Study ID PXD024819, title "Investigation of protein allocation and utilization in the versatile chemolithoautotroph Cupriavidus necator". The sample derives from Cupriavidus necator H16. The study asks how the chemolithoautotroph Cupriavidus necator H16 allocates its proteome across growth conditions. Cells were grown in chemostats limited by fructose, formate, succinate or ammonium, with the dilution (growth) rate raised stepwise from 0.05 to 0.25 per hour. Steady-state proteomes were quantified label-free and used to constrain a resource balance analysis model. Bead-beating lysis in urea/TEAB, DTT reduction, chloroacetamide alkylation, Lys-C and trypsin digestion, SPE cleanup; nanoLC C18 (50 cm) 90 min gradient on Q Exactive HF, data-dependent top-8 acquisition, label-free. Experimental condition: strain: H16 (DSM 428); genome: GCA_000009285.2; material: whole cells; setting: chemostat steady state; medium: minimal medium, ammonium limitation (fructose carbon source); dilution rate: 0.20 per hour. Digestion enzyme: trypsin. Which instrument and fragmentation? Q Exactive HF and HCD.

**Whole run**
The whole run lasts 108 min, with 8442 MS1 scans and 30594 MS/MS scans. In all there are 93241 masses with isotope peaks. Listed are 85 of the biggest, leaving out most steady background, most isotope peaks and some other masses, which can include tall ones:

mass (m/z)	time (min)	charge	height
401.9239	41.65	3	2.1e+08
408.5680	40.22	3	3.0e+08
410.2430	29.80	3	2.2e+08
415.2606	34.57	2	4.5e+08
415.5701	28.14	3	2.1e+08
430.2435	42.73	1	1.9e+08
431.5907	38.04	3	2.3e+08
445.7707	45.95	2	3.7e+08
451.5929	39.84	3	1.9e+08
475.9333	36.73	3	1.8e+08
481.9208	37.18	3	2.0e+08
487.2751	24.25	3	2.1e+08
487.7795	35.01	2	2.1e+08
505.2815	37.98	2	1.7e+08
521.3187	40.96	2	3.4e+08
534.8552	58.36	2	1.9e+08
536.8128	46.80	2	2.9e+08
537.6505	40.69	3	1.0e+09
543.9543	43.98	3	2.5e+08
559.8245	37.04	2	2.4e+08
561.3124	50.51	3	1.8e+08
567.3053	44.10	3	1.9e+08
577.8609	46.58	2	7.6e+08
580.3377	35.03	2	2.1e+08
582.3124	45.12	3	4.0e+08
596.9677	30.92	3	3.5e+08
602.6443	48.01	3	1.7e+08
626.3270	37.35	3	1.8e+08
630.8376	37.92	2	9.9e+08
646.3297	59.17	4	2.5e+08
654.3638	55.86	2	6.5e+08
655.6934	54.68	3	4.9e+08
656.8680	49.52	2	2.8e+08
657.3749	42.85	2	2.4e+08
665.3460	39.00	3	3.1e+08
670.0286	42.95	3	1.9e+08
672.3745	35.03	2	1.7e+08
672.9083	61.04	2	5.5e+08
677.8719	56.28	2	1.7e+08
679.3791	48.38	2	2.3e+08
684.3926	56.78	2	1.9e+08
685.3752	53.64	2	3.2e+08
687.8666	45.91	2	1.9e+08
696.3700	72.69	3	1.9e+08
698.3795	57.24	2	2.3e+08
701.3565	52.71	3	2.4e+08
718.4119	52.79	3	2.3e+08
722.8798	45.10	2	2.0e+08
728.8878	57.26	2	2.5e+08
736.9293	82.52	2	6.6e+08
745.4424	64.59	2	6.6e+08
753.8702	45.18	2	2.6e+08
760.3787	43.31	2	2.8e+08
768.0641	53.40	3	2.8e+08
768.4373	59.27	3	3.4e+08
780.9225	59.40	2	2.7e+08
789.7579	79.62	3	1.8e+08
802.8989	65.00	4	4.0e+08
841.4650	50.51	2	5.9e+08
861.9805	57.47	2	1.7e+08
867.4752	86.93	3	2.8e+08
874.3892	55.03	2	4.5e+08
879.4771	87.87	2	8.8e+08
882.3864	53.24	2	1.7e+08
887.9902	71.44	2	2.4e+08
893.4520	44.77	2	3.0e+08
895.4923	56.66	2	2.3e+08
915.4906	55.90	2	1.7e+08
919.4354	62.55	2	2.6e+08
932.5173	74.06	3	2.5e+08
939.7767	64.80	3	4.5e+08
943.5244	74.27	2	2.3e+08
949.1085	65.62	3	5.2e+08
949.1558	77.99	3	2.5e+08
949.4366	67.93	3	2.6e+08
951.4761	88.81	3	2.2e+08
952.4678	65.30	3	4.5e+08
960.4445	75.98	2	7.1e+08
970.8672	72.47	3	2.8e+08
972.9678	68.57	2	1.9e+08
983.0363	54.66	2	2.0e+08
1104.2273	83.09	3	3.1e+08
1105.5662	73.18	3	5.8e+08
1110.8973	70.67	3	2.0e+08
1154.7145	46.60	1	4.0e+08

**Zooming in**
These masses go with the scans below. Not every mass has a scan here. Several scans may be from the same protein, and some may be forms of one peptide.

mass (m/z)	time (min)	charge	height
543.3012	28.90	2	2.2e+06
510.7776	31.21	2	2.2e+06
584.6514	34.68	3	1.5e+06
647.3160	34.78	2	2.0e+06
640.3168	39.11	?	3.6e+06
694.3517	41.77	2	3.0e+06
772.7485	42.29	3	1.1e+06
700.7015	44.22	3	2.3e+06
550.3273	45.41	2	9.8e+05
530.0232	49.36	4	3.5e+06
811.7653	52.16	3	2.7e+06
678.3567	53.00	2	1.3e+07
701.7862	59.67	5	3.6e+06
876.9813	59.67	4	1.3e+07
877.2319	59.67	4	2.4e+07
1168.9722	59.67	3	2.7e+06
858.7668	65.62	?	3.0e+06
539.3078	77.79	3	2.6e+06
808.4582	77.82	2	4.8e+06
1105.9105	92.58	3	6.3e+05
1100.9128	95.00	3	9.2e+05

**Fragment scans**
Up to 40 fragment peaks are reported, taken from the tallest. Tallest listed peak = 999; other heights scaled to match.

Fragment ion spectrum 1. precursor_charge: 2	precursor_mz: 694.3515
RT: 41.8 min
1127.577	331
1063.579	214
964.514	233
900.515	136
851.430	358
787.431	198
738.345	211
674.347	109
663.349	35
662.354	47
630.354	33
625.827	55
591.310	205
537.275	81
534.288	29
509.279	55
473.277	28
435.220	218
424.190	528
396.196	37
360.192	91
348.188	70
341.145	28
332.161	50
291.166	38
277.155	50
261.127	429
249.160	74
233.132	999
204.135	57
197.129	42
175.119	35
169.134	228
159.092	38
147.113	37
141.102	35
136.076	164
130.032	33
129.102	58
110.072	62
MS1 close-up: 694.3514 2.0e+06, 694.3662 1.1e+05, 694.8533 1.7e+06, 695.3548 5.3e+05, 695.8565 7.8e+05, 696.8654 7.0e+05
Fragment annotation: [(129.102, "y1-H2O"), (136.076, "immonium Y"), (147.113, "y1"), (197.129, "b2-CH4SO"), (204.135, "y2"), (233.132, "a2"), (249.160, "internal IY-CO"), (261.127, "b2"), (277.155, "internal IY"), (291.166, "y3"), (348.188, "y4"), (360.192, "b3-CH4SO"), (396.196, "a3"), (424.190, "b3"), (435.220, "y5"), (473.277, "b4-CH4SO"), (509.279, "a4"), (534.288, "y6"), (537.275, "b4"), (591.310, "y7"), (662.354, "p-CH4SO++"), (674.347, "y8-CH4SO"), (738.345, "y8"), (787.431, "y9-CH4SO"), (851.430, "y9"), (900.515, "y10-CH4SO"), (964.514, "y10"), (1063.579, "y11-CH4SO"), (1127.577, "y11")]
Likeliest peptide: M[+15.9949]IYILM[+15.9949]GVSGSGK (99%)
Source protein: Gluconokinase (gntK, Q0KCF1)

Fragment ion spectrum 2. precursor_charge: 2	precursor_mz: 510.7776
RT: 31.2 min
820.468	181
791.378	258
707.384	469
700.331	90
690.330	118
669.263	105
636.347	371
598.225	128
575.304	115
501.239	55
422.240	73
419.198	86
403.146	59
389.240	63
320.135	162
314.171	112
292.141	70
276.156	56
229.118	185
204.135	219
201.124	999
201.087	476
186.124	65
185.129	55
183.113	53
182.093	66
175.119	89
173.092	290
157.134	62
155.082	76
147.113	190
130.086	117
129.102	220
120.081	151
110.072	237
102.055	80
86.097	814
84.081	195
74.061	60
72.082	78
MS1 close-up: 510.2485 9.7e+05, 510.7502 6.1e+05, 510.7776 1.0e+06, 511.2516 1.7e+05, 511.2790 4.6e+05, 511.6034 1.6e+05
Fragment annotation: [(86.097, "immonium L/I"), (102.055, "immonium E"), (173.092, "a2"), (175.119, "y1"), (201.087, "b2"), (314.171, "b3"), (636.347, "y5"), (707.384, "y6"), (820.468, "y7")]
Likeliest peptide: AEIAGQYLR (98%)
Source protein: Single-stranded DNA-binding protein (ssb, P59927)

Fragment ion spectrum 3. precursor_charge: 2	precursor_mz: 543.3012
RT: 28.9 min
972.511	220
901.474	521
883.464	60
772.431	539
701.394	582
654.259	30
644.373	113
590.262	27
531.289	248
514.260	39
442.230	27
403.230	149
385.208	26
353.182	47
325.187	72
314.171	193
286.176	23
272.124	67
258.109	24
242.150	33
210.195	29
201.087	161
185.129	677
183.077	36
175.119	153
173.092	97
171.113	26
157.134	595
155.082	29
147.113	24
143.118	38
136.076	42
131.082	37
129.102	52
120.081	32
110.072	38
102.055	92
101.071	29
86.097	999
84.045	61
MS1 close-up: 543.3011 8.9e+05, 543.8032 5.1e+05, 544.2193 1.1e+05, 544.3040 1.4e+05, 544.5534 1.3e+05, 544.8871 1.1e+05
Fragment annotation: [(84.045, "immonium E-H2O"), (86.097, "immonium L/I"), (101.071, "immonium Q"), (102.055, "immonium E"), (143.118, "internal GL-CO"), (157.134, "a2"), (171.113, "internal GL"), (173.092, "internal AE-CO"), (175.119, "y1"), (183.077, "internal AE-H2O"), (185.129, "b2"), (201.087, "internal AE"), (242.150, "internal LQ"), (258.109, "internal EAG"), (272.124, "internal AEA"), (286.176, "a3"), (314.171, "b3"), (385.208, "b4"), (403.230, "y3"), (442.230, "b5"), (514.260, "y4-NH3"), (531.289, "y4"), (644.373, "y5"), (701.394, "y6"), (772.431, "y7"), (883.464, "y8-H2O"), (901.474, "y8"), (972.511, "y9")]
Likeliest peptide: LAEAGLQVER (99%)
Source protein: D-3-phosphoglycerate dehydrogenase (serA4, Q0K308)

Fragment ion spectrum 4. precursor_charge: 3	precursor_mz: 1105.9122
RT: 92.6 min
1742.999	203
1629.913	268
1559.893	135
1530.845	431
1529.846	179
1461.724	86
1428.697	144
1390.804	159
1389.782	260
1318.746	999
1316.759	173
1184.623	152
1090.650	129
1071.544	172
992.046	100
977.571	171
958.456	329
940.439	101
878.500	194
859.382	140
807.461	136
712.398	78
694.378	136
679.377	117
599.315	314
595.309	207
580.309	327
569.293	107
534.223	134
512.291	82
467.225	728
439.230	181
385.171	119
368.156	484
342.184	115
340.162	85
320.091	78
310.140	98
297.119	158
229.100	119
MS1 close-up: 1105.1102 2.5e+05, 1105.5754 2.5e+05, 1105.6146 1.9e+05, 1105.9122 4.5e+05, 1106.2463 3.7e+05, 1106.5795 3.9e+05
Fragment annotation: [(229.100, "internal PM"), (320.091, "internal M[+15.9949]GD"), (342.184, "internal PMI"), (385.171, "internal PTEG"), (512.291, "internal PMIVA"), (534.223, "b5"), (569.293, "internal PTEGLA"), (595.309, "y5"), (694.378, "y6"), (807.461, "y7"), (859.382, "b8"), (878.500, "y8"), (940.439, "b9-H2O"), (958.456, "b9"), (977.571, "y9"), (1071.544, "b10"), (1090.650, "y10"), (1184.623, "b11"), (1318.746, "y12"), (1389.782, "y13"), (1428.697, "b13"), (1559.893, "y15")]
Likeliest peptide: TLM[+15.9949]GDPDLVLIDEPTEGLAPMIVALVGDYLK isolated at M+1 (99%)
Source protein: ABC transporter ATP-binding protein (H16_A1524, Q0KBG5)

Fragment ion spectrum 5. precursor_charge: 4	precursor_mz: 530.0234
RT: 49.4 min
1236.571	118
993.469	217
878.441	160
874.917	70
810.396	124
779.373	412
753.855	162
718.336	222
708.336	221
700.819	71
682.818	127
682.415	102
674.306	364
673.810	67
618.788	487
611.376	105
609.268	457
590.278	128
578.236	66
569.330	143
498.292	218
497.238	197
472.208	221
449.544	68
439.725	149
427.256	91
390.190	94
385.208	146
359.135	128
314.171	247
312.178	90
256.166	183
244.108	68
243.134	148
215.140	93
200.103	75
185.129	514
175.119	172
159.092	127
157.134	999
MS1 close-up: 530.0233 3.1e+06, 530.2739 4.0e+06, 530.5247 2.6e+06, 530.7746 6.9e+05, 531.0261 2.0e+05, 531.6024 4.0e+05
Fragment annotation: [(157.134, "a2"), (159.092, "immonium W"), (175.119, "y1"), (185.129, "b2"), (200.103, "internal AQ"), (215.140, "internal LE-CO"), (243.134, "internal LE"), (244.108, "internal GW"), (256.166, "b3"), (312.178, "y2"), (314.171, "internal ALE"), (359.135, "internal GWD"), (385.208, "internal ELAA"), (390.190, "y6++"), (427.256, "internal IALE"), (439.725, "y7++"), (472.208, "y3"), (497.238, "y8++"), (498.292, "b5"), (590.278, "y9++"), (609.268, "y4"), (611.376, "b6"), (618.788, "y10++"), (673.810, "y11-H2O++"), (674.306, "y11-NH3++"), (682.415, "b7"), (682.818, "y11++"), (708.336, "y5"), (718.336, "y12++"), (753.855, "y13++"), (779.373, "y6"), (810.396, "y14++"), (874.917, "y15++"), (878.441, "y7"), (993.469, "y8"), (1236.571, "y10")]
Likeliest peptide: AIALELAAQGWDVAVHC[+57.0215]HR (99%)
Source protein: SDR family oxidoreductase (H16_A0258, Q0KF11)

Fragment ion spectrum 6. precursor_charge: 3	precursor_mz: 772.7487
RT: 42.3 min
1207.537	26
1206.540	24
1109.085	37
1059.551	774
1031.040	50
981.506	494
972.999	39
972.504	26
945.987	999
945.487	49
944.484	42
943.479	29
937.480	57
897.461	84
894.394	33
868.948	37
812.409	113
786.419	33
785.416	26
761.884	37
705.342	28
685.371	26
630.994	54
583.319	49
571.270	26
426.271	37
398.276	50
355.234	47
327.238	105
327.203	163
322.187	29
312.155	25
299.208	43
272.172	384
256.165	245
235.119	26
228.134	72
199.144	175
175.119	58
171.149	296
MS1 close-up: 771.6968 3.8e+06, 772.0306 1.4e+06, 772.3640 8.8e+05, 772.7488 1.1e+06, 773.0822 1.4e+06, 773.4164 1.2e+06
Fragment annotation: [(171.149, "a2"), (175.119, "y1"), (199.144, "b2"), (228.134, "internal GVA"), (256.165, "b3"), (327.203, "internal VGVA"), (327.238, "a4"), (355.234, "b4"), (398.276, "a5"), (426.271, "b5"), (705.342, "y12++"), (761.884, "y13++"), (812.409, "y14++"), (868.948, "y15++"), (897.461, "y16++"), (937.480, "y17-NH3++"), (945.987, "y17++"), (972.504, "y18-H2O++"), (972.999, "y18-NH3++"), (981.506, "y18++"), (1031.040, "y19++"), (1059.551, "y20++"), (1109.085, "y21++"), (1206.540, "y10-NH3"), (1207.537, "y10-NH3 isotope")]
Likeliest peptide: VVGVAPGITLVSGEQSEQSFRR (99%)
Source protein: SDR family oxidoreductase (H16_A0258, Q0KF11)

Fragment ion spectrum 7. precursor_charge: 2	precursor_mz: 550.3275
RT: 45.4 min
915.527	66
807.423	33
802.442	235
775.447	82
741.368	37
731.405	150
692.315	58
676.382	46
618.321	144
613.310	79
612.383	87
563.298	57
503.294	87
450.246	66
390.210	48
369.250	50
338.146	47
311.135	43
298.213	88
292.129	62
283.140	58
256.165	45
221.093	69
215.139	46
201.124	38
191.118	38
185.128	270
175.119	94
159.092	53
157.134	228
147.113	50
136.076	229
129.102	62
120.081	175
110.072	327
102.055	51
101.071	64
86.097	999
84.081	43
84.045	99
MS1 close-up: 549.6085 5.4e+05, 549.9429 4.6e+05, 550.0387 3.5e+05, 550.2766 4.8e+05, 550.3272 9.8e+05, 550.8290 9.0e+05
Fragment annotation: [(84.045, "immonium Q-NH3"), (86.097, "immonium L/I"), (101.071, "immonium Q"), (157.134, "a2"), (175.119, "y1"), (185.128, "b2"), (201.124, "internal IS"), (256.165, "internal AIA"), (298.213, "b3"), (369.250, "b4"), (390.210, "y3"), (503.294, "y4"), (618.321, "y5"), (731.405, "y6"), (802.442, "y7"), (915.527, "y8")]
Likeliest peptide: LAIALDISQR (99%)
Source protein: ABC transporter ATP-binding protein (H16_A1524, Q0KBG5)

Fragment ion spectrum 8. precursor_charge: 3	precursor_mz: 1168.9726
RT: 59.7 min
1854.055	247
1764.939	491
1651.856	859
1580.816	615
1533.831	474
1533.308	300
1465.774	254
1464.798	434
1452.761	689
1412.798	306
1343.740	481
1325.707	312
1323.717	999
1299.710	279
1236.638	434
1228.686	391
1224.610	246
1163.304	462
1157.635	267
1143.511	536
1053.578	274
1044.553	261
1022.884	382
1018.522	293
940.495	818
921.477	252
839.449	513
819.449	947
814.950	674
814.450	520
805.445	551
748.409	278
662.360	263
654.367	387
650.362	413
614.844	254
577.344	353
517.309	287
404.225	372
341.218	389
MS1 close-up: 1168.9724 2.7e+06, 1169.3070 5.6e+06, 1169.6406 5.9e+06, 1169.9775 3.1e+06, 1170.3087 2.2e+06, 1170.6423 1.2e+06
Fragment annotation: [(341.218, "b3"), (404.225, "y3"), (517.309, "y4"), (577.344, "b5"), (614.844, "b13++"), (650.362, "b14++"), (654.367, "y5"), (662.360, "y12++"), (748.409, "b7"), (805.445, "b17-H2O++"), (814.450, "b17++"), (814.950, "b17++ isotope"), (819.449, "b8"), (839.449, "y7"), (940.495, "y8"), (1044.553, "b11"), (1053.578, "y9"), (1157.635, "b12"), (1163.304, "p-NH3+++"), (1228.686, "b13"), (1299.710, "b14"), (1323.717, "y12"), (1343.740, "y26++"), (1412.798, "b15"), (1452.761, "y13"), (1464.798, "y29++"), (1533.308, "y30++"), (1580.816, "y14"), (1651.856, "y15"), (1764.939, "y16"), (1854.055, "b19")]
Likeliest peptide: LLNVHGNAPGALAALNTLLAQEGVNITGQHLQTR (99%)
Source protein: D-3-phosphoglycerate dehydrogenase (serA4, Q0K308)

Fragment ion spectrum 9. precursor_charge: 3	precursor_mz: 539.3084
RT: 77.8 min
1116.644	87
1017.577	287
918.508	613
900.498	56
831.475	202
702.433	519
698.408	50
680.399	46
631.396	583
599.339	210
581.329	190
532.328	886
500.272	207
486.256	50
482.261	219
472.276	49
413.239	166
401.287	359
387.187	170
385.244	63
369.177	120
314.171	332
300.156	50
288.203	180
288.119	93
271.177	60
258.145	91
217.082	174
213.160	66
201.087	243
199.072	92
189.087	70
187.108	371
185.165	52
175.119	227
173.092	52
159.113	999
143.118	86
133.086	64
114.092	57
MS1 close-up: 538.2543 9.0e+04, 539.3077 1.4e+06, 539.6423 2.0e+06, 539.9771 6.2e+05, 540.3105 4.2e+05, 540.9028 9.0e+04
Fragment annotation: [(159.113, "a2"), (173.092, "internal AE-CO"), (175.119, "y1"), (185.165, "internal LV-CO"), (187.108, "b2"), (189.087, "internal SE-CO"), (199.072, "internal SE-H2O"), (201.087, "internal AE"), (213.160, "internal LV"), (217.082, "internal SE"), (258.145, "b3"), (271.177, "y2-NH3"), (288.119, "internal SEA"), (288.203, "y2"), (300.156, "internal VAE"), (314.171, "internal AEL"), (369.177, "b4-H2O"), (387.187, "b4"), (401.287, "y3"), (413.239, "internal VAEL"), (472.276, "a5"), (482.261, "b5-H2O"), (500.272, "b5"), (532.328, "y4"), (581.329, "b6-H2O"), (599.339, "b6"), (631.396, "y5"), (680.399, "b7-H2O"), (698.408, "b7"), (702.433, "y6"), (831.475, "y7"), (900.498, "y8-H2O"), (918.508, "y8"), (1017.577, "y9"), (1116.644, "y10")]
Likeliest peptide: SVAELVVSEAVMLLR (99%)
Source protein: D-3-phosphoglycerate dehydrogenase (serA4, Q0K308)

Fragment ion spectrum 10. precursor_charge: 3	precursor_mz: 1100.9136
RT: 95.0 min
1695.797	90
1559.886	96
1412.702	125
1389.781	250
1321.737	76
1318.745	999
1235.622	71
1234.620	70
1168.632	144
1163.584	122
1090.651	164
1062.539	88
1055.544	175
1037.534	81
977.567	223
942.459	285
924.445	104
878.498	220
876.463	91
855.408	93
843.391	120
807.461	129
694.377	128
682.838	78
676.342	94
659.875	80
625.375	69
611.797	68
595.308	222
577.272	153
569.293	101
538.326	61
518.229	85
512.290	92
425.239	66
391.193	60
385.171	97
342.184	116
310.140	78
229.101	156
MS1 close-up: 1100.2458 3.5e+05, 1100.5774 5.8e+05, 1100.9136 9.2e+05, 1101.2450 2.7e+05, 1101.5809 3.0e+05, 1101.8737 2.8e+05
Fragment annotation: [(229.101, "internal PM"), (342.184, "internal PMI"), (385.171, "internal PTEG"), (425.239, "internal PDLV"), (512.290, "internal PMIVA"), (518.229, "b5"), (538.326, "internal PDLVL"), (569.293, "internal PTEGLA"), (595.308, "y5"), (625.375, "internal PMIVAL"), (659.875, "y12++"), (694.377, "y6"), (807.461, "y7"), (843.391, "b8"), (878.498, "y8"), (924.445, "b9-H2O"), (942.459, "b9"), (977.567, "y9"), (1037.534, "b10-H2O"), (1055.544, "b10"), (1090.651, "y10"), (1168.632, "b11"), (1318.745, "y12"), (1389.781, "y13"), (1412.702, "b13"), (1559.886, "y15")]
Likeliest peptide: TLMGDPDLVLIDEPTEGLAPMIVALVGDYLK isolated at M+2 (99%)
Source protein: ABC transporter ATP-binding protein (H16_A1524, Q0KBG5)

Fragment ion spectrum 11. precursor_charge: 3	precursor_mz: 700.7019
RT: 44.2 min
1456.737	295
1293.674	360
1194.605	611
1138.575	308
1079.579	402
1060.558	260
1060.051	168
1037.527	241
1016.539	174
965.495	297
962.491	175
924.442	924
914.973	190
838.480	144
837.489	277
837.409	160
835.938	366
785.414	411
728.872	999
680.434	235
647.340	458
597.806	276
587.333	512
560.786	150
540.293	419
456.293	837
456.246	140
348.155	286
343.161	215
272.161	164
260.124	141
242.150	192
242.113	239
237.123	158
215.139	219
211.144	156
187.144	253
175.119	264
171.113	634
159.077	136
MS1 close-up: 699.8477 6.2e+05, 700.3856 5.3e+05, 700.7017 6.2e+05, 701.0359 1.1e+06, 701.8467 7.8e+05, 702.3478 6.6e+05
Fragment annotation: [(159.077, "internal TG"), (171.113, "b2"), (175.119, "y1"), (187.144, "internal TL-CO"), (211.144, "internal PL"), (215.139, "internal TL"), (242.113, "internal TGT-H2O"), (260.124, "internal TGT"), (272.161, "b3"), (456.293, "y4"), (540.293, "y10++"), (587.333, "y5"), (597.806, "y11++"), (647.340, "y12++"), (728.872, "y13++"), (785.414, "y14++"), (835.938, "y15++"), (914.973, "y17++"), (965.495, "y18++"), (1079.579, "y10"), (1194.605, "y11"), (1293.674, "y12"), (1456.737, "y13")]
Likeliest peptide: AVTGTTLYVDGGQHLMPLAR (99%)
Source protein: SDR family oxidoreductase (H16_A0258, Q0KF11)

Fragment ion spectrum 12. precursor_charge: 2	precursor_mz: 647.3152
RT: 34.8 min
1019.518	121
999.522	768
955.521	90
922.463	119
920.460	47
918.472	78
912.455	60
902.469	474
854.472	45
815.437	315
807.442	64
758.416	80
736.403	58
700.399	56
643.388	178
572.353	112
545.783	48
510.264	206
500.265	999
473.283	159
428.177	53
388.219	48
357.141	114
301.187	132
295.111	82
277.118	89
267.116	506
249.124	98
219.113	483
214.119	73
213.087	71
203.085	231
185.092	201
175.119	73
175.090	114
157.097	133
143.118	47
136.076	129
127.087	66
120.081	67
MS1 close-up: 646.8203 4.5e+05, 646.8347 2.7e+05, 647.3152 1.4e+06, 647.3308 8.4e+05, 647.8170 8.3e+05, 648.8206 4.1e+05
Fragment annotation: [(136.076, "immonium Y"), (157.097, "internal PS-CO"), (175.119, "y1"), (185.092, "internal PS"), (267.116, "a2"), (295.111, "b2"), (357.141, "internal PSGD"), (428.177, "internal PSGDA"), (473.283, "y4"), (500.265, "y10++"), (572.353, "y5"), (643.388, "y6"), (758.416, "y7"), (815.437, "y8"), (902.469, "y9"), (999.522, "y10")]
Likeliest peptide: YMPSGDAVANLR (99%)
Source protein: Single-stranded DNA-binding protein (ssb, P59927)
Another precursor seems to contribute: EFVAM[+15.9949]LQASPGK (2+, m/z 647.33): b2 277.118, y3 301.187, y4 388.219, y7 700.399, y9 918.472

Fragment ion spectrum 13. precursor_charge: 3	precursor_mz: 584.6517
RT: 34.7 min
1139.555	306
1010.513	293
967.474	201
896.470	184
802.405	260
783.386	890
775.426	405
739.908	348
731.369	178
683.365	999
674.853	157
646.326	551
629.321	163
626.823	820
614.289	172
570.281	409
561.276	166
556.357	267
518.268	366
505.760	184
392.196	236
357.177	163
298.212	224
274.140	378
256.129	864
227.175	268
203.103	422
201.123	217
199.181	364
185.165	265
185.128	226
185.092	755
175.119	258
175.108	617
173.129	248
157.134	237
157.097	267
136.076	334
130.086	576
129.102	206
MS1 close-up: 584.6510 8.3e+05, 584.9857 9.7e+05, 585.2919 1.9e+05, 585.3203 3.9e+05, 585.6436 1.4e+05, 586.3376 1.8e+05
Fragment annotation: [(157.134, "internal AI-CO"), (175.108, "a2"), (175.119, "y1"), (185.092, "b2-H2O"), (185.128, "internal AI"), (199.181, "internal IL-CO"), (203.103, "b2"), (227.175, "internal IL"), (256.129, "b3-H2O"), (274.140, "b3"), (298.212, "internal AIL"), (357.177, "internal LEN"), (392.196, "y7++"), (505.760, "y9++"), (518.268, "y5"), (561.276, "y10-H2O++"), (570.281, "y10++"), (626.823, "y11++"), (646.326, "y6"), (674.853, "y12-NH3++"), (683.365, "y12++"), (739.908, "y13++"), (775.426, "y14++"), (783.386, "y7"), (896.470, "y8"), (1010.513, "y9"), (1139.555, "y10")]
Likeliest peptide: TTAILLENIHQSANAR (99%)
Source protein: D-3-phosphoglycerate dehydrogenase (serA4, Q0K308)

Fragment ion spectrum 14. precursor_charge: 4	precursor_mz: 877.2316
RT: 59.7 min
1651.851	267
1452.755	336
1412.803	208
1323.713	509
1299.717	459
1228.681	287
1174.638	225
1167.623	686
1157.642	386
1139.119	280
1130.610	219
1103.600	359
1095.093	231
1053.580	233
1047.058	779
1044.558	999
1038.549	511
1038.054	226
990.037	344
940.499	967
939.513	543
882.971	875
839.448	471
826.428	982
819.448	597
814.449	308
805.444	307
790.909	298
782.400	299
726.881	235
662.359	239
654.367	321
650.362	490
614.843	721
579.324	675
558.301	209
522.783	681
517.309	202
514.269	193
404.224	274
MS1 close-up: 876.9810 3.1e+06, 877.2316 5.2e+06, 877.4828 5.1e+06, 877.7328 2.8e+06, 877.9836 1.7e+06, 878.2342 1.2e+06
Fragment annotation: [(404.224, "y3"), (514.269, "b11-NH3++"), (517.309, "y4"), (522.783, "b11++"), (579.324, "b12++"), (614.843, "b13++"), (650.362, "b14++"), (654.367, "y5"), (662.359, "y12++"), (726.881, "y13++"), (782.400, "y14-NH3++"), (790.909, "y14++"), (805.444, "b17-H2O++"), (814.449, "b17++"), (819.448, "b8"), (826.428, "y15++"), (839.448, "y7"), (882.971, "y16++"), (939.513, "y17++"), (940.499, "y8"), (990.037, "y18++"), (1038.054, "y19-H2O++"), (1038.549, "y19-NH3++"), (1044.558, "b11"), (1047.058, "y19++"), (1053.580, "y9"), (1095.093, "y20-NH3++"), (1103.600, "y20++"), (1130.610, "y21-NH3++"), (1139.119, "y21++"), (1157.642, "b12"), (1167.623, "y10"), (1174.638, "y22++"), (1228.681, "b13"), (1299.717, "b14"), (1323.713, "y12"), (1412.803, "b15"), (1452.755, "y13"), (1651.851, "y15")]
Likeliest peptide: LLNVHGNAPGALAALNTLLAQEGVNITGQHLQTR isolated at M+1 (99%)
Source protein: D-3-phosphoglycerate dehydrogenase (serA4, Q0K308)

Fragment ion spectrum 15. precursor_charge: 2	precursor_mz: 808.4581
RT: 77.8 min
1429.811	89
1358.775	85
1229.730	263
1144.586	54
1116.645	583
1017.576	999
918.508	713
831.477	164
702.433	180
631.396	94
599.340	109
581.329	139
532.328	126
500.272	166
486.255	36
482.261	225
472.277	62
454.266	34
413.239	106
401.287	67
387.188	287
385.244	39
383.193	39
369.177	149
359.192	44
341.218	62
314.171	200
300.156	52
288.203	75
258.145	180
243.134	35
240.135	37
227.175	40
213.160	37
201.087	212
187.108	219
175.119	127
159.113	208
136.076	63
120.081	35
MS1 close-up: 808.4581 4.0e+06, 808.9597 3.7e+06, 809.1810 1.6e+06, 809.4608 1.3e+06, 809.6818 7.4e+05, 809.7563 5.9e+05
Same neutral mass as scan 9, in a different charge state and at about the same time. The peaks in common include that scan's y3, y4, y5, y6, y7, y8, y9 and y10.
Fragment annotation: [(159.113, "a2"), (175.119, "y1"), (187.108, "b2"), (201.087, "internal AE"), (213.160, "internal LV"), (227.175, "internal LL"), (240.135, "b3-H2O"), (243.134, "internal EL"), (258.145, "b3"), (288.203, "y2"), (300.156, "internal VAE"), (314.171, "internal AEL"), (359.192, "a4"), (369.177, "b4-H2O"), (387.188, "b4"), (401.287, "y3"), (413.239, "internal VAEL"), (472.277, "a5"), (482.261, "b5-H2O"), (500.272, "b5"), (532.328, "y4"), (581.329, "b6-H2O"), (599.340, "b6"), (631.396, "y5"), (702.433, "y6"), (831.477, "y7"), (918.508, "y8"), (1017.576, "y9"), (1116.645, "y10"), (1229.730, "y11"), (1358.775, "y12"), (1429.811, "y13")]
Likeliest peptide: SVAELVVSEAVMLLR (99%)
Source protein: D-3-phosphoglycerate dehydrogenase (serA4, Q0K308)

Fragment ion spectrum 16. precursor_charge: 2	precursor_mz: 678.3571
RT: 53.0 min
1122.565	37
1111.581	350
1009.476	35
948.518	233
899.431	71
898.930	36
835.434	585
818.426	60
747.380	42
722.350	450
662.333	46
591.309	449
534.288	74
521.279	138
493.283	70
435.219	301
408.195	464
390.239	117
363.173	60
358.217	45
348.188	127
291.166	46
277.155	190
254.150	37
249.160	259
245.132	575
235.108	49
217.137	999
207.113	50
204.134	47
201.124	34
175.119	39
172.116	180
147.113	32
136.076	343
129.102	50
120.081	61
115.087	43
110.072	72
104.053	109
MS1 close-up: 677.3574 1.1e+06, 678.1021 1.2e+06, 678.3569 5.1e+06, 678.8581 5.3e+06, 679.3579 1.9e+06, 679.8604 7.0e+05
Against scan 1, the neutral mass is about 31.99 Da lighter. The peaks in common include scan 1's y1, y2, y3, y4, y5, y6 and y7.
Fragment annotation: [(104.053, "immonium M"), (129.102, "y1-H2O"), (136.076, "immonium Y"), (147.113, "y1"), (204.134, "y2"), (217.137, "a2"), (245.132, "b2"), (249.160, "internal IY-CO"), (277.155, "internal IY"), (291.166, "y3"), (348.188, "y4"), (358.217, "internal ILM"), (390.239, "internal IYI"), (408.195, "b3"), (435.219, "y5"), (493.283, "a4"), (521.279, "b4"), (534.288, "y6"), (591.309, "y7"), (722.350, "y8"), (835.434, "y9"), (948.518, "y10"), (1111.581, "y11")]
Likeliest peptide: MIYILMGVSGSGK (99%)
Source protein: Gluconokinase (gntK, Q0KCF1)

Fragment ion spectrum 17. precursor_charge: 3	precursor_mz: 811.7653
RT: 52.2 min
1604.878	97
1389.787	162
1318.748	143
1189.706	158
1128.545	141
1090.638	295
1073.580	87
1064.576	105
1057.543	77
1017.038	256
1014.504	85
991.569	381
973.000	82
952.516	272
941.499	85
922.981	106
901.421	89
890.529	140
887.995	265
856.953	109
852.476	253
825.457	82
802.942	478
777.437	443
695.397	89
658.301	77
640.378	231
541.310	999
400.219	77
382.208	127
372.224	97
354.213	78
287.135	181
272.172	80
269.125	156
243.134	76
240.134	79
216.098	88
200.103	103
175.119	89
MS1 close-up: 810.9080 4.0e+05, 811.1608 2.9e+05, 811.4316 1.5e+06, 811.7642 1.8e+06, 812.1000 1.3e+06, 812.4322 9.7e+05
Fragment annotation: [(175.119, "y1"), (200.103, "b3"), (216.098, "internal SQ"), (243.134, "internal LE"), (269.125, "b4-H2O"), (272.172, "y2"), (287.135, "b4"), (372.224, "a5"), (382.208, "b5-H2O"), (400.219, "b5"), (541.310, "y5"), (640.378, "y6"), (658.301, "b7"), (695.397, "y13++"), (777.437, "y7"), (802.942, "y15++"), (852.476, "y16++"), (887.995, "y17++"), (890.529, "y8"), (952.516, "y18++"), (991.569, "y9"), (1017.038, "y19++"), (1064.576, "y20-H2O++"), (1073.580, "y20++"), (1090.638, "y10"), (1189.706, "y11"), (1318.748, "y12"), (1389.787, "y13"), (1604.878, "y15")]
Likeliest peptide: AAGSLEEAVSQAEVVTLHVPATPR isolated at M+1 (99%)
Source protein: D-3-phosphoglycerate dehydrogenase (serA4, Q0K308)

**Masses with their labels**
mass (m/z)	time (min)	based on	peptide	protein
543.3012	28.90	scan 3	LAEAGLQVER	serA4
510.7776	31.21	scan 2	AEIAGQYLR	ssb
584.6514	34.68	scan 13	TTAILLENIHQSANAR	serA4
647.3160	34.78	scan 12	YMPSGDAVANLR	ssb
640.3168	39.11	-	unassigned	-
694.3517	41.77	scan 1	M[+15.9949]IYILM[+15.9949]GVSGSGK	gntK
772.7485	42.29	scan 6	VVGVAPGITLVSGEQSEQSFRR	SDR family oxidoreductase (Q0KF11)
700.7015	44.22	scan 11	AVTGTTLYVDGGQHLMPLAR	SDR family oxidoreductase (Q0KF11)
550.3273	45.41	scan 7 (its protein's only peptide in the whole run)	LAIALDISQR	ABC transporter ATP-binding protein (Q0KBG5) (rests on one peptide)
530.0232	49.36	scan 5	AIALELAAQGWDVAVHC[+57.0215]HR	SDR family oxidoreductase (Q0KF11)
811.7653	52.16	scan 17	AAGSLEEAVSQAEVVTLHVPATPR isolated at M+1	serA4
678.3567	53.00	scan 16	MIYILMGVSGSGK	gntK
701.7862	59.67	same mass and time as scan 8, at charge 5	LLNVHGNAPGALAALNTLLAQEGVNITGQHLQTR	serA4
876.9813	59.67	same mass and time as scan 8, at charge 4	LLNVHGNAPGALAALNTLLAQEGVNITGQHLQTR	serA4
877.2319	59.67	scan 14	LLNVHGNAPGALAALNTLLAQEGVNITGQHLQTR isolated at M+1	serA4
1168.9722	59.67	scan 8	LLNVHGNAPGALAALNTLLAQEGVNITGQHLQTR	serA4
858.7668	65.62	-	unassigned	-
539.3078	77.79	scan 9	SVAELVVSEAVMLLR	serA4
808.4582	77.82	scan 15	SVAELVVSEAVMLLR	serA4
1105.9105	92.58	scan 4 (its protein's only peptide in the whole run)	TLM[+15.9949]GDPDLVLIDEPTEGLAPMIVALVGDYLK isolated at M+1	ABC transporter ATP-binding protein (Q0KBG5) (rests on one peptide)
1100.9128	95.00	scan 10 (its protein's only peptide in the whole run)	TLMGDPDLVLIDEPTEGLAPMIVALVGDYLK isolated at M+2	ABC transporter ATP-binding protein (Q0KBG5) (rests on one peptide)

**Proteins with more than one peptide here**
- Scans 2 and 12: 2 peptides of Single-stranded DNA-binding protein (ssb, P59927). These scans cover residues 21-32 and 63-71 of its 188 residues.
- Scans 3, 8, 9, 13, 14, 15 and 17: 5 peptides of D-3-phosphoglycerate dehydrogenase (serA4, Q0K308). These scans cover residues 7-32, 106-120, 188-211 and 336-369 of its 405 residues.
- Scans 4, 7 and 10: 2 peptides of ABC transporter ATP-binding protein (H16_A1524, Q0KBG5). These scans cover residues 151-181 and 197-206 of its 237 residues.
- Scans 5, 6 and 11: 3 peptides of SDR family oxidoreductase (H16_A0258, Q0KF11). These scans cover residues 42-60, 209-230 and 258-277 of its 284 residues.